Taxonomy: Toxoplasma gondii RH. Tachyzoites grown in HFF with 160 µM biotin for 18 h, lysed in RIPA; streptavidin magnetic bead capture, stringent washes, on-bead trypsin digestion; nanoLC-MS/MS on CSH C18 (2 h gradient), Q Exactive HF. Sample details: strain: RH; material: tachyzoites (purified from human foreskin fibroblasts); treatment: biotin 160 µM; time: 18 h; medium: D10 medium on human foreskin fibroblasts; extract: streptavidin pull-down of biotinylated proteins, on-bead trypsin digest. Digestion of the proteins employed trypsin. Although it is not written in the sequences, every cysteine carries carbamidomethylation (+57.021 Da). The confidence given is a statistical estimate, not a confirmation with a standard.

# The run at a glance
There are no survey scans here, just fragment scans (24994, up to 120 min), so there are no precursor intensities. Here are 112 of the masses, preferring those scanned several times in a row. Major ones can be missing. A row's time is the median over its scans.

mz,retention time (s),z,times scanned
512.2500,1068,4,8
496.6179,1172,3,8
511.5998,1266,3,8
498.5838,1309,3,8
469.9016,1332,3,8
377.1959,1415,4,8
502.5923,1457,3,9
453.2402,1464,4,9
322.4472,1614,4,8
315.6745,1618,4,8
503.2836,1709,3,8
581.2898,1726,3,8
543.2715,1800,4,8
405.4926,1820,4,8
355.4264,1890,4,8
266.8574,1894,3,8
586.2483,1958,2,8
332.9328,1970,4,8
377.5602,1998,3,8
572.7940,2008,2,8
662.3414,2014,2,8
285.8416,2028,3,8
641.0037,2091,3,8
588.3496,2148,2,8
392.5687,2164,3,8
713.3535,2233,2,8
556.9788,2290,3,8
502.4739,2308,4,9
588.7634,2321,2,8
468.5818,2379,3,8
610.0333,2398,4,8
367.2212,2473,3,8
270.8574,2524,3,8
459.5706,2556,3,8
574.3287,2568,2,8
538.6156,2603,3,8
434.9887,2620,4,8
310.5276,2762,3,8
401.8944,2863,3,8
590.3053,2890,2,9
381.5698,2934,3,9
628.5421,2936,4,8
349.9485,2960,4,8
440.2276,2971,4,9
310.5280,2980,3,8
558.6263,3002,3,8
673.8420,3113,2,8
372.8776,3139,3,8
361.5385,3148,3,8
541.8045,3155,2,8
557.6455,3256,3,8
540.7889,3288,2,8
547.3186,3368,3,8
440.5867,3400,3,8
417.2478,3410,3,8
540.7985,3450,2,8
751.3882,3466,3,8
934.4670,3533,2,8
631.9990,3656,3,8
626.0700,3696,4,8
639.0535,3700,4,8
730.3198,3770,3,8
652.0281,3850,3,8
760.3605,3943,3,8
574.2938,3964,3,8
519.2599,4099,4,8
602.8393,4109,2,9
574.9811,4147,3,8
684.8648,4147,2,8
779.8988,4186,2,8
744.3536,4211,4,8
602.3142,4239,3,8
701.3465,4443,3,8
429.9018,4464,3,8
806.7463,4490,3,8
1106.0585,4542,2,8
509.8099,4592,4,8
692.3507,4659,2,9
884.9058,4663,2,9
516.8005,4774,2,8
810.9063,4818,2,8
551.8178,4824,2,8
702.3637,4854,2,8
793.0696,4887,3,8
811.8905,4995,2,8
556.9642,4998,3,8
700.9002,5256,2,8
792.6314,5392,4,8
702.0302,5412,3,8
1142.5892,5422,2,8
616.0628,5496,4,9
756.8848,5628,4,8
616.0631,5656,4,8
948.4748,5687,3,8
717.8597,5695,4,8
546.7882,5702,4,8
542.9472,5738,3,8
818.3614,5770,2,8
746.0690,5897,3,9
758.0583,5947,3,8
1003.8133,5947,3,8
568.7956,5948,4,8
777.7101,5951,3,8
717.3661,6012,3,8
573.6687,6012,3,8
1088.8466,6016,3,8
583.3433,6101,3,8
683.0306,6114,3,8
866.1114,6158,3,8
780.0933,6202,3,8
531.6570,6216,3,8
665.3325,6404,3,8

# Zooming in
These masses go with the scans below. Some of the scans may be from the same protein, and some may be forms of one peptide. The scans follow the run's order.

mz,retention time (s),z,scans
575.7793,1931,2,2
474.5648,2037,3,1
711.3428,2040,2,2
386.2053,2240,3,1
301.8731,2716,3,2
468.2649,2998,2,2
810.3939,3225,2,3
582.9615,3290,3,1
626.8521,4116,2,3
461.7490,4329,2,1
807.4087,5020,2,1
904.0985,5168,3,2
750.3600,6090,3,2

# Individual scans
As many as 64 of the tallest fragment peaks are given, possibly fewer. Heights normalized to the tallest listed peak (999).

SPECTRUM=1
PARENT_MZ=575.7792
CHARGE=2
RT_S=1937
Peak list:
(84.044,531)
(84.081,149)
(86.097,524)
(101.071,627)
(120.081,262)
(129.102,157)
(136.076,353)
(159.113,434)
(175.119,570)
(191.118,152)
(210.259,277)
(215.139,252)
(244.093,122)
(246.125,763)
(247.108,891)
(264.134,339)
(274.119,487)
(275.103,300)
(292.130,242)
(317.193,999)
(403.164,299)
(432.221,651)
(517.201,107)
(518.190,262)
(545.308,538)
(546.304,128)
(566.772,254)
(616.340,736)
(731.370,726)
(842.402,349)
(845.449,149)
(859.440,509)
Ranked matches:
1. QYQDAIDAAR, 99%
Source protein: Clathrin heavy chain (BN1205_084360, B9PTE8)
Fragment annotation: 84.04 -> immonium Q-NH3, 86.10 -> immonium L/I, 101.07 -> a1+, 136.08 -> immonium Y, 175.12 -> y1+, 244.09 -> int. QD, 264.13 -> a2+, 274.12 -> b2-H2O+, 275.10 -> b2-NH3+, 292.13 -> b2+, 317.19 -> y3+, 403.16 -> b3-NH3+, 432.22 -> y4+, 517.20 -> b4-H2O+, 518.19 -> b4-NH3+, 545.31 -> y5+, 566.77 -> prec-H2O++, 616.34 -> y6+, 731.37 -> y7+, 842.40 -> y8-NH3+

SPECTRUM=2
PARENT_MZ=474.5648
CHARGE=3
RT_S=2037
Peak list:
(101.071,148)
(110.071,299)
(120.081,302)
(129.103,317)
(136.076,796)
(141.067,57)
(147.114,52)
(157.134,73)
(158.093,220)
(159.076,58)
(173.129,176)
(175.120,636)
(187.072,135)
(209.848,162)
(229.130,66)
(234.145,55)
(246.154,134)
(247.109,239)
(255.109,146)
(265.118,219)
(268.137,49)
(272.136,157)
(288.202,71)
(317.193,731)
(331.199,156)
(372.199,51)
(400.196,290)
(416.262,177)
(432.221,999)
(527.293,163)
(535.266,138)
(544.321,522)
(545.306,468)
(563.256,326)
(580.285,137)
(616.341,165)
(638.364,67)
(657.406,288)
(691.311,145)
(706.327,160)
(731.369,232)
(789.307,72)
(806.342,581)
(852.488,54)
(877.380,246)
Compared with scan 1, the neutral mass is about 271.13 Da heavier. The peaks in common include that scan's y1+, y3+, y4+, y5+, y6+ and y7+. Moved by the same mass: scan 1's b2+ to 563.26 (b4+ here).
Ranked matches:
1. DRQYQDAIDAAR, 99%
Source protein: Clathrin heavy chain (BN1205_084360, B9PTE8)
Fragment annotation: 101.07 -> immonium Q, 136.08 -> immonium Y, 158.09 -> y1-NH3+, 159.08 -> int. DA-CO, 175.12 -> y1+, 187.07 -> int. DA, 229.13 -> y2-NH3+, 246.15 -> y2+, 255.11 -> b2-NH3+, 272.14 -> b2+, 317.19 -> y3+, 372.20 -> a3+, 400.20 -> b3+, 432.22 -> y4+, 527.29 -> y5-H2O+, 535.27 -> a4+, 545.31 -> y5+, 563.26 -> b4+, 616.34 -> y6+, 691.31 -> b5+, 731.37 -> y7+, 806.34 -> b6+, 877.38 -> b7+

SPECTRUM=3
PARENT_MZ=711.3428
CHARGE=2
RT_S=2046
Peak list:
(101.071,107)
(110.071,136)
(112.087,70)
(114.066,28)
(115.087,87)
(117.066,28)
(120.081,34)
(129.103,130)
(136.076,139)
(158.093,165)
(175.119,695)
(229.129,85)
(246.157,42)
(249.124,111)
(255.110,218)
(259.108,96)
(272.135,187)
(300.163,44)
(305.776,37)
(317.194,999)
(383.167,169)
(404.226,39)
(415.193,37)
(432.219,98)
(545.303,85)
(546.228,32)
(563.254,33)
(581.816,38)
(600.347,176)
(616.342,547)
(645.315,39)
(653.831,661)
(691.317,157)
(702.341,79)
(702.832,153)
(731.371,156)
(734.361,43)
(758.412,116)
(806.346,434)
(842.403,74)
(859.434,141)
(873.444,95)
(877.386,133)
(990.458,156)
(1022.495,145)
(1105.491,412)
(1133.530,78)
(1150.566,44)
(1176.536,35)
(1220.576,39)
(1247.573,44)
The same neutral mass as scan 2, at another charge and at about the same time. Recurring here: scan 2's b7+, y1+, y2+, y3+, y4+, y5+, y6+ and y7+.
Ranked matches:
1. DRQYQDAIDAAR, 99%
Source protein: Clathrin heavy chain (BN1205_084360, B9PTE8)
Fragment annotation: 101.07 -> immonium Q, 112.09 -> immonium R-NH3, 136.08 -> immonium Y, 158.09 -> y1-NH3+, 175.12 -> y1+, 229.13 -> y2-NH3+, 246.16 -> y2+, 255.11 -> b2-NH3+, 272.14 -> b2+, 300.16 -> y3-NH3+, 317.19 -> y3+, 383.17 -> b3-NH3+, 415.19 -> y4-NH3+, 432.22 -> y4+, 545.30 -> y5+, 546.23 -> b4-NH3+, 563.25 -> b4+, 616.34 -> y6+, 645.32 -> y11-NH3++, 653.83 -> y11++, 691.32 -> b5+, 702.34 -> prec-H2O++, 702.83 -> prec-NH3++, 731.37 -> y7+, 806.35 -> b6+, 842.40 -> y8-NH3+, 859.43 -> y8+, 877.39 -> b7+, 990.46 -> b8+, 1022.50 -> y9+, 1105.49 -> b9+, 1133.53 -> y10-NH3+, 1150.57 -> y10+, 1176.54 -> b10+, 1247.57 -> b11+

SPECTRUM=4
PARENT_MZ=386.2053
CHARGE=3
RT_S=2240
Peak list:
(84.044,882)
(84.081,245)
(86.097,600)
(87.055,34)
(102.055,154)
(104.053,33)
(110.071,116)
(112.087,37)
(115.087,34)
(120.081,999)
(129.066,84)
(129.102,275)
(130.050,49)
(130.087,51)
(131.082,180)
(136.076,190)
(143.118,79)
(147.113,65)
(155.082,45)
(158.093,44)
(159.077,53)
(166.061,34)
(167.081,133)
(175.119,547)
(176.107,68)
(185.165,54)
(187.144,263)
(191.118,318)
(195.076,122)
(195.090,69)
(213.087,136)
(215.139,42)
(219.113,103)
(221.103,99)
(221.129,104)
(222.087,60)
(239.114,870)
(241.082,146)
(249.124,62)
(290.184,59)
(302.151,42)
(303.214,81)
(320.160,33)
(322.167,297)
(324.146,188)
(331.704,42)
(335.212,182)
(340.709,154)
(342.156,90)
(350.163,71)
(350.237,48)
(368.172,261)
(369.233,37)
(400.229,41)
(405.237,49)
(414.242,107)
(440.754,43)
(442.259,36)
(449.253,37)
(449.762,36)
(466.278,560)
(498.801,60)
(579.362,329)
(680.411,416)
Ranked matches:
1. EEAFTIYKR, 99%
Source protein: Clathrin heavy chain (BN1205_084360, B9PTE8)
Fragment annotation: 84.04 -> immonium E-H2O, 84.08 -> immonium K-NH3, 86.10 -> immonium L/I, 102.06 -> a1+, 112.09 -> immonium R-NH3, 120.08 -> immonium F, 136.08 -> immonium Y, 158.09 -> y1-NH3+, 175.12 -> y1+, 187.14 -> int. TI-CO, 191.12 -> int. AF-CO, 215.14 -> int. TI, 219.11 -> int. AF, 221.13 -> int. FT-CO, 241.08 -> b2-H2O+, 249.12 -> int. FT, 290.18 -> y4++, 302.15 -> int. AFT-H2O, 303.21 -> y2+, 320.16 -> int. AFT, 331.70 -> y5-H2O++, 340.71 -> y5++, 405.24 -> y6-H2O++, 414.24 -> y6++, 440.75 -> y7-H2O++, 449.25 -> y3-NH3+, 449.76 -> y7++, 466.28 -> y3+, 579.36 -> y4+, 680.41 -> y5+

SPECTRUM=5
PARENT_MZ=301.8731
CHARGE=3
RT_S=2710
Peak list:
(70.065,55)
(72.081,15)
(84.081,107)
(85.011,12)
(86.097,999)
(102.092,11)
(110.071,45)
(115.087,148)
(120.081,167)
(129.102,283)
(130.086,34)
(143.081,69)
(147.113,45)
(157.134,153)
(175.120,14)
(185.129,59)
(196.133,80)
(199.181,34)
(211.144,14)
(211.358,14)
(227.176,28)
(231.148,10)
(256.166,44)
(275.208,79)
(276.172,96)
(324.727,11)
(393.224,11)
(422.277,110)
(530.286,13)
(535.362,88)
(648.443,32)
Ranked matches:
1. LAALLFKK, 99%
Source protein: Clathrin heavy chain (BN1205_084360, B9PTE8)
Fragment annotation: 84.08 -> immonium K-NH3, 86.10 -> immonium L/I, 115.09 -> int. AA-CO, 120.08 -> immonium F, 129.10 -> y1-H2O+, 130.09 -> y1-NH3+, 143.08 -> int. AA, 147.11 -> y1+, 157.13 -> a2+, 185.13 -> b2+, 199.18 -> int. LL-CO, 227.18 -> int. LL, 256.17 -> b3+, 275.21 -> y2+, 276.17 -> int. FK, 324.73 -> y5++, 422.28 -> y3+, 535.36 -> y4+, 648.44 -> y5+

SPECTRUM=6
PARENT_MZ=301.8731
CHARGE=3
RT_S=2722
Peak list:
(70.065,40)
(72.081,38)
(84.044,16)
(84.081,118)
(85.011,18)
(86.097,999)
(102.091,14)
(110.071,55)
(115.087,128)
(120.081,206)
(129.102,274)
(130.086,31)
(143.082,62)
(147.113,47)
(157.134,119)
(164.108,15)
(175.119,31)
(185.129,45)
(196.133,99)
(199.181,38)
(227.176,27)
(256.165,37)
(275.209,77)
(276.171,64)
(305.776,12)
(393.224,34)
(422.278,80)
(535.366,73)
The same precursor as scan 5 and at about the same time. The peaks in common include that scan's b2+, b3+, y1+, y2+, y3+ and y4+.
Ranked matches:
1. LAALLFKK, 99%
Source protein: Clathrin heavy chain (BN1205_084360, B9PTE8)
Fragment annotation: 84.08 -> immonium K-NH3, 86.10 -> immonium L/I, 115.09 -> int. AA-CO, 120.08 -> immonium F, 129.10 -> y1-H2O+, 130.09 -> y1-NH3+, 143.08 -> int. AA, 147.11 -> y1+, 157.13 -> a2+, 185.13 -> b2+, 199.18 -> int. LL-CO, 227.18 -> int. LL, 256.17 -> b3+, 275.21 -> y2+, 276.17 -> int. FK, 422.28 -> y3+, 535.37 -> y4+

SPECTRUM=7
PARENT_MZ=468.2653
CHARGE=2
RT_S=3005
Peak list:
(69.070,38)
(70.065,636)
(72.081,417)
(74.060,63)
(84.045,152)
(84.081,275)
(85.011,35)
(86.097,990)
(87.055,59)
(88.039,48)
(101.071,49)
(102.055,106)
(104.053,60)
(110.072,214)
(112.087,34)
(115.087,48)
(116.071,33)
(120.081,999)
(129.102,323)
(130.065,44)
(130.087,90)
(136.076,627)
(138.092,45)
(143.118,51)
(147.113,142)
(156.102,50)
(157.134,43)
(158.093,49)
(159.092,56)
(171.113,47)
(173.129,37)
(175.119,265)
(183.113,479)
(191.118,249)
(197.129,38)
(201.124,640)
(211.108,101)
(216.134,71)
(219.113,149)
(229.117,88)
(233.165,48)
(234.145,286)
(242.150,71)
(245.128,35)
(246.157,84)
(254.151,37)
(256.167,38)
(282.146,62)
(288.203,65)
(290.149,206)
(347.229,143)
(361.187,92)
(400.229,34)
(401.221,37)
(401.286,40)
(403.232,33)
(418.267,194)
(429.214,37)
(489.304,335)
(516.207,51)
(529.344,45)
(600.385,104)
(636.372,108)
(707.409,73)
Ranked matches:
1. EVAFAALSK, 99%
Source protein: Clathrin heavy chain (BN1205_084360, B9PTE8)
Fragment annotation: 72.08 -> immonium V, 84.05 -> immonium E-H2O, 84.08 -> immonium K-NH3, 86.10 -> immonium L/I, 102.06 -> a1+, 120.08 -> immonium F, 129.10 -> y1-H2O+, 130.09 -> y1-NH3+, 143.12 -> int. VA-CO, 147.11 -> y1+, 171.11 -> int. VA, 191.12 -> int. AF-CO, 201.12 -> a2+, 211.11 -> b2-H2O+, 216.13 -> y2-H2O+, 219.11 -> int. AF, 229.12 -> b2+, 234.15 -> y2+, 256.17 -> int. AAL, 282.15 -> b3-H2O+, 290.15 -> int. AFA, 347.23 -> y3+, 361.19 -> int. AFAA, 403.23 -> int. FAAL, 418.27 -> y4+, 429.21 -> b4-H2O+, 489.30 -> y5+, 636.37 -> y6+, 707.41 -> y7+

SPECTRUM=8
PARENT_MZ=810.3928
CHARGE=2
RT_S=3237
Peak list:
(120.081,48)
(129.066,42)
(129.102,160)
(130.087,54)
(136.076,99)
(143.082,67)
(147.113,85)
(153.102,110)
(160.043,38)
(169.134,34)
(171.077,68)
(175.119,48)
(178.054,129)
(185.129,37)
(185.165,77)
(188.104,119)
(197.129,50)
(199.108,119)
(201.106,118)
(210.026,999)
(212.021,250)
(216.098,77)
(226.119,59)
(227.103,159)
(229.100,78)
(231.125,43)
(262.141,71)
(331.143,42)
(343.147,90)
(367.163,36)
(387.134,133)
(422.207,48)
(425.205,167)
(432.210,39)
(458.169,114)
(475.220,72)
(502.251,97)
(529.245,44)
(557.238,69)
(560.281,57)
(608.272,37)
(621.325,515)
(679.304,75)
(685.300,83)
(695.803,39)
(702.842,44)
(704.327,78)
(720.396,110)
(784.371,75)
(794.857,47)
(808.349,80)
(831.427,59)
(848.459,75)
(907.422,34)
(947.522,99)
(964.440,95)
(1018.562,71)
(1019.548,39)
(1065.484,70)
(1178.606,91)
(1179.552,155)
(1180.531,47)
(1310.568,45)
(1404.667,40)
Ranked matches:
1. NTPECAVQVPVYDK, 99%
Source protein: Glycerate kinase (BN1205_103860, V4ZCI9)
Fragment annotation: 129.10 -> y1-H2O+, 130.09 -> y1-NH3+, 136.08 -> immonium Y, 147.11 -> y1+, 188.10 -> a2+, 216.10 -> b2+, 262.14 -> y2+, 331.14 -> int. CAV, 387.13 -> int. PEC, 425.21 -> y3+, 458.17 -> int. PECA, 475.22 -> int. PVYD, 557.24 -> int. PECAV, 621.33 -> y5+, 685.30 -> int. PECAVQ, 702.84 -> y12++, 720.40 -> y6+, 831.43 -> y7-NH3+, 848.46 -> y7+, 947.52 -> y8+, 1018.56 -> y9+, 1178.61 -> y10+

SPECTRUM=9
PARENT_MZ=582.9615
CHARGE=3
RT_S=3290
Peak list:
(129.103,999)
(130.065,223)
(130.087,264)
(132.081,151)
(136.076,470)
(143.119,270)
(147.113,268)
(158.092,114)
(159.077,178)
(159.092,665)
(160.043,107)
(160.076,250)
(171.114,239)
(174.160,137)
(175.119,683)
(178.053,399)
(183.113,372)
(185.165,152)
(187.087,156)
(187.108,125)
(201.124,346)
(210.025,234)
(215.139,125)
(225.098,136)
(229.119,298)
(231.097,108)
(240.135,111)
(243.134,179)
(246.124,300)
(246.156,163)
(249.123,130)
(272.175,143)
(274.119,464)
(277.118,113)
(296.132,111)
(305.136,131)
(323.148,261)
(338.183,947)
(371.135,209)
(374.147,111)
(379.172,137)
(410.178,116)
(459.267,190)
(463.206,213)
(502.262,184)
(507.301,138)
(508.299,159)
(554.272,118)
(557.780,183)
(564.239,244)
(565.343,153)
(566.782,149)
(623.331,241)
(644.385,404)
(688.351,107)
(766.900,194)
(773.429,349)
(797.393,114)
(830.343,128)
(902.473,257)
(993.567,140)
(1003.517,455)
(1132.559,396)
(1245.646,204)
Ranked matches:
1. LDSWLETEEGKNVAR, 99%
Source protein: Glycerate kinase (BN1205_103860, V4ZCI9)
Fragment annotation: 158.09 -> y1-NH3+, 159.09 -> immonium W, 175.12 -> y1+, 201.12 -> a2+, 229.12 -> b2+, 246.16 -> y2+, 459.27 -> y4+, 502.26 -> y9++, 557.78 -> y10-H2O++, 566.78 -> y10++, 623.33 -> y11++, 644.39 -> y6+, 773.43 -> y7+, 902.47 -> y8+, 1003.52 -> y9+, 1132.56 -> y10+, 1245.65 -> y11+

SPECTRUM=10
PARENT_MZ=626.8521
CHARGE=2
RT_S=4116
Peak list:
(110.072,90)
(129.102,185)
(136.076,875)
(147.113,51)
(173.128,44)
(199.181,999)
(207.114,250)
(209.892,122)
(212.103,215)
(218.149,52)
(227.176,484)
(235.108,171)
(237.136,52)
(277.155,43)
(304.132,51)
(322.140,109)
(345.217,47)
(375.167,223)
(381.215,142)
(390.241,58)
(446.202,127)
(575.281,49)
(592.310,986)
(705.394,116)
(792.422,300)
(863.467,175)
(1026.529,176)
Ranked matches:
1. LLYASLPNYAK, 99%
Source protein: Clathrin heavy chain (BN1205_084360, B9PTE8)
Fragment annotation: 129.10 -> y1-H2O+, 136.08 -> immonium Y, 147.11 -> y1+, 199.18 -> a2+, 207.11 -> int. YA-CO, 212.10 -> int. PN, 218.15 -> y2+, 227.18 -> b2+, 235.11 -> int. YA, 277.16 -> int. LY, 304.13 -> int. YAS-H2O, 322.14 -> int. YAS, 375.17 -> int. PNY, 381.22 -> y3+, 390.24 -> b3+, 446.20 -> int. PNYA, 575.28 -> y5-NH3+, 592.31 -> y5+, 705.39 -> y6+, 792.42 -> y7+, 863.47 -> y8+, 1026.53 -> y9+

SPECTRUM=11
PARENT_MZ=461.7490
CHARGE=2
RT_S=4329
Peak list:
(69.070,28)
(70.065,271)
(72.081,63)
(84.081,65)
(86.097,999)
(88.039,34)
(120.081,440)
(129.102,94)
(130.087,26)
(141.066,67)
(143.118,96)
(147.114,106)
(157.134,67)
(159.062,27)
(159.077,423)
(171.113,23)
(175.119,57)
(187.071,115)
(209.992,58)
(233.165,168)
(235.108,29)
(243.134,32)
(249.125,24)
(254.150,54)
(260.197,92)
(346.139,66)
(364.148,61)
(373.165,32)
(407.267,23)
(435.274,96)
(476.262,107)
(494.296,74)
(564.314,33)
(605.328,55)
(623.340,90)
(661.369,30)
Ranked matches:
1. DAIESFLK, 99%
Source protein: Clathrin heavy chain (BN1205_084360, B9PTE8)
Fragment annotation: 84.08 -> immonium K-NH3, 86.10 -> immonium L/I, 88.04 -> a1+, 120.08 -> immonium F, 129.10 -> y1-H2O+, 130.09 -> y1-NH3+, 147.11 -> y1+, 159.08 -> a2+, 187.07 -> b2+, 235.11 -> int. SF, 243.13 -> int. IE, 260.20 -> y2+, 346.14 -> int. ESF-H2O, 364.15 -> int. ESF, 407.27 -> y3+, 494.30 -> y4+, 605.33 -> y5-H2O+, 623.34 -> y5+

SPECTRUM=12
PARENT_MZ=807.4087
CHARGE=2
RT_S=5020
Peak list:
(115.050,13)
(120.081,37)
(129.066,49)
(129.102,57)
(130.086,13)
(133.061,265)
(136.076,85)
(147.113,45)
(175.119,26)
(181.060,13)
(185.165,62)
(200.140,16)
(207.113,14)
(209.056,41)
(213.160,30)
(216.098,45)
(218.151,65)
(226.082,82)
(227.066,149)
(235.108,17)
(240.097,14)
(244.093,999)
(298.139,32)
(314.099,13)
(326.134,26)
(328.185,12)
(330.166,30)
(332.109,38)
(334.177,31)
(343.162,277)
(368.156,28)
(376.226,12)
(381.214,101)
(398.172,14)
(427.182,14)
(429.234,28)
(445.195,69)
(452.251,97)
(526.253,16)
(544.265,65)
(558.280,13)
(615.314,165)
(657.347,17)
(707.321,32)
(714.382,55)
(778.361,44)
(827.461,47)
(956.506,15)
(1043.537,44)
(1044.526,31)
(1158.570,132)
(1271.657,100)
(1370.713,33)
Ranked matches:
1. DQVIDSELVYAYAK, 99%
Source protein: Clathrin heavy chain (BN1205_084360, B9PTE8)
Fragment annotation: 129.10 -> y1-H2O+, 130.09 -> y1-NH3+, 136.08 -> immonium Y, 147.11 -> y1+, 185.17 -> int. VI-CO, 200.14 -> y2-H2O+, 207.11 -> int. YA-CO, 213.16 -> int. VI, 216.10 -> a2+, 218.15 -> y2+, 226.08 -> b2-H2O+, 227.07 -> b2-NH3+, 235.11 -> int. YA, 244.09 -> b2+, 314.10 -> int. DSE-H2O, 326.13 -> b3-NH3+, 328.19 -> int. VID, 330.17 -> int. SEL, 332.11 -> int. DSE, 334.18 -> int. VYA, 343.16 -> b3+, 376.23 -> int. LVY, 381.21 -> y3+, 398.17 -> int. YAY, 429.23 -> int. SELV, 445.20 -> int. IDSE, 452.25 -> y4+, 615.31 -> y5+, 714.38 -> y6+, 827.46 -> y7+, 956.51 -> y8+, 1043.54 -> y9+, 1158.57 -> y10+, 1271.66 -> y11+, 1370.71 -> y12+

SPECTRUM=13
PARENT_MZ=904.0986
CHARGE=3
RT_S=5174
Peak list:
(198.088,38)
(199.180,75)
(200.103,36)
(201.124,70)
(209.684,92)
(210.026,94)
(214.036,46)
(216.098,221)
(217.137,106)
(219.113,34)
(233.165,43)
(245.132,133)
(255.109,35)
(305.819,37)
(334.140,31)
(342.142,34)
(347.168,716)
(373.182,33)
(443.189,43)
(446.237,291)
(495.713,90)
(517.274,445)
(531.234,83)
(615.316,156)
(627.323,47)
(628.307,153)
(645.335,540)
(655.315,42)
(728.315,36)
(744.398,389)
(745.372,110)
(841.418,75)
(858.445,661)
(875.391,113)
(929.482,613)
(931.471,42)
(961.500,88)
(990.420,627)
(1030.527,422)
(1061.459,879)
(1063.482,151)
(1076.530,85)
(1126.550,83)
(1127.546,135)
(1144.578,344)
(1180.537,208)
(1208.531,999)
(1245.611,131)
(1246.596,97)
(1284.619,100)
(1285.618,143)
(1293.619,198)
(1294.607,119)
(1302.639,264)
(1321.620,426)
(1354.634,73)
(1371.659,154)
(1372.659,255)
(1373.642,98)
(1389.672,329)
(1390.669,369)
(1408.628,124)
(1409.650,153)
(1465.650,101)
Ranked matches:
1. TDRLEEMDAFLSGTNTANVQAVGDR, 99%
Source protein: Clathrin heavy chain (BN1205_084360, B9PTE8)
Fragment annotation: 198.09 -> int. TN-H2O, 200.10 -> int. QA, 201.12 -> int. LS, 216.10 -> int. TN, 219.11 -> int. AF, 334.14 -> int. DAF, 347.17 -> y3+, 373.18 -> b3+, 446.24 -> y4+, 495.71 -> b8++, 517.27 -> y5+, 531.23 -> b9++, 615.32 -> b5+, 627.32 -> y6-H2O+, 628.31 -> y6-NH3+, 645.34 -> y6+, 744.40 -> y7+, 841.42 -> y8-NH3+, 858.45 -> y8+, 875.39 -> b7+, 929.48 -> y9+, 990.42 -> b8+, 1030.53 -> y10+, 1061.46 -> b9+, 1126.55 -> y11-H2O+, 1127.55 -> y11-NH3+, 1144.58 -> y11+, 1180.54 -> a10+, 1208.53 -> b10+, 1245.61 -> y12+, 1284.62 -> y13-H2O+, 1285.62 -> y13-NH3+, 1293.62 -> a11+, 1302.64 -> y13+, 1321.62 -> b11+, 1371.66 -> y14-H2O+, 1372.66 -> y14-NH3+, 1389.67 -> y14+, 1390.67 -> y14+ M+1, 1408.63 -> b12+, 1465.65 -> b13+

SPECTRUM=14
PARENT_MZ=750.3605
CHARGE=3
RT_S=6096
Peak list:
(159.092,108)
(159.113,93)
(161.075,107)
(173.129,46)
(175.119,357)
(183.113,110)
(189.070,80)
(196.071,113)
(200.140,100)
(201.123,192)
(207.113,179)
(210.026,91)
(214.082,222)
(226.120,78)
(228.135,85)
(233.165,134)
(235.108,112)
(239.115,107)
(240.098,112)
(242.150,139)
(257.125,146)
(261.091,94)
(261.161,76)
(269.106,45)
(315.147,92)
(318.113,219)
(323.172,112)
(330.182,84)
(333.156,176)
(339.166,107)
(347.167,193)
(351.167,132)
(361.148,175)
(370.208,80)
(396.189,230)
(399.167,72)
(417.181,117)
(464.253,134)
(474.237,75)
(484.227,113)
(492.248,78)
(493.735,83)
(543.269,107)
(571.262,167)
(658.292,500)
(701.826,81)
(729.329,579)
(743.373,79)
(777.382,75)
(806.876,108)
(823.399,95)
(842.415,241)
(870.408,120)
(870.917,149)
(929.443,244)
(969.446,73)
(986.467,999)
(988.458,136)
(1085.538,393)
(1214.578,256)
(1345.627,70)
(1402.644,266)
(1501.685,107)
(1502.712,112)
Ranked matches:
1. GSSFLQQVGMEVGSLASSHGDR, 99%
Source protein: Transmembrane domain-containing protein (BN1205_066980, B9PMK8)
Fragment annotation: 161.08 -> int. GM-CO, 173.13 -> int. SL-CO, 175.12 -> y1+, 183.11 -> int. SL-H2O, 189.07 -> int. GM, 200.14 -> int. QV-CO, 201.12 -> int. SL, 207.11 -> int. SF-CO, 214.08 -> b3-H2O+, 228.14 -> int. QV, 233.17 -> int. FL-CO, 235.11 -> int. SF, 242.15 -> int. LQ, 257.13 -> int. QQ, 261.09 -> int. ME, 261.16 -> int. FL, 318.11 -> int. GME, 347.17 -> y3+, 361.15 -> b4-H2O+, 370.21 -> int. LQQ, 417.18 -> int. VGME, 464.25 -> a5+, 474.24 -> b5-H2O+, 484.23 -> y4+, 492.25 -> b5+, 493.74 -> y10++, 543.27 -> y11++, 571.26 -> y5+, 658.29 -> y6+, 701.83 -> y14++, 729.33 -> y7+, 806.88 -> y16-NH3++, 842.42 -> y8+, 870.41 -> y17-H2O++, 870.92 -> y17-H2O++ M+1, 929.44 -> y9+, 969.45 -> y10-NH3+, 986.47 -> y10+, 1085.54 -> y11+, 1214.58 -> y12+, 1345.63 -> y13+, 1402.64 -> y14+

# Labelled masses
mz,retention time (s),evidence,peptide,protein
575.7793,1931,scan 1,QYQDAIDAAR,Clathrin heavy chain (B9PTE8)
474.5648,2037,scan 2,DRQYQDAIDAAR,Clathrin heavy chain (B9PTE8)
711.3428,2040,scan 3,DRQYQDAIDAAR,Clathrin heavy chain (B9PTE8)
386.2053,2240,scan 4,EEAFTIYKR,Clathrin heavy chain (B9PTE8)
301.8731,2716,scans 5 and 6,LAALLFKK,Clathrin heavy chain (B9PTE8)
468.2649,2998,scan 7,EVAFAALSK,Clathrin heavy chain (B9PTE8)
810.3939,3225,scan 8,NTPECAVQVPVYDK,Glycerate kinase (V4ZCI9)
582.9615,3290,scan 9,LDSWLETEEGKNVAR,Glycerate kinase (V4ZCI9)
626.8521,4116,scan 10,LLYASLPNYAK,Clathrin heavy chain (B9PTE8)
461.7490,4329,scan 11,DAIESFLK,Clathrin heavy chain (B9PTE8)
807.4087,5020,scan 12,DQVIDSELVYAYAK,Clathrin heavy chain (B9PTE8)
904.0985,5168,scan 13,TDRLEEMDAFLSGTNTANVQAVGDR,Clathrin heavy chain (B9PTE8)
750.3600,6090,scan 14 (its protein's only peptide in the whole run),GSSFLQQVGMEVGSLASSHGDR,Transmembrane domain-containing protein (B9PMK8) (rests on one peptide)

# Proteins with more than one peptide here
- Scans 1, 2, 3, 4, 5, 6, 7, 10, 11, 12 and 13: 9 peptides of Clathrin heavy chain (BN1205_084360, B9PTE8). These scans cover residues 1098-1106, 1160-1167, 1205-1243, 1255-1265, 1294-1302, 1548-1555 and 1569-1580 of its 1731 residues.
- Scans 8 and 9: 2 peptides of Glycerate kinase (BN1205_103860, V4ZCI9). These scans cover residues 38-52 and 185-198 of its 360 residues.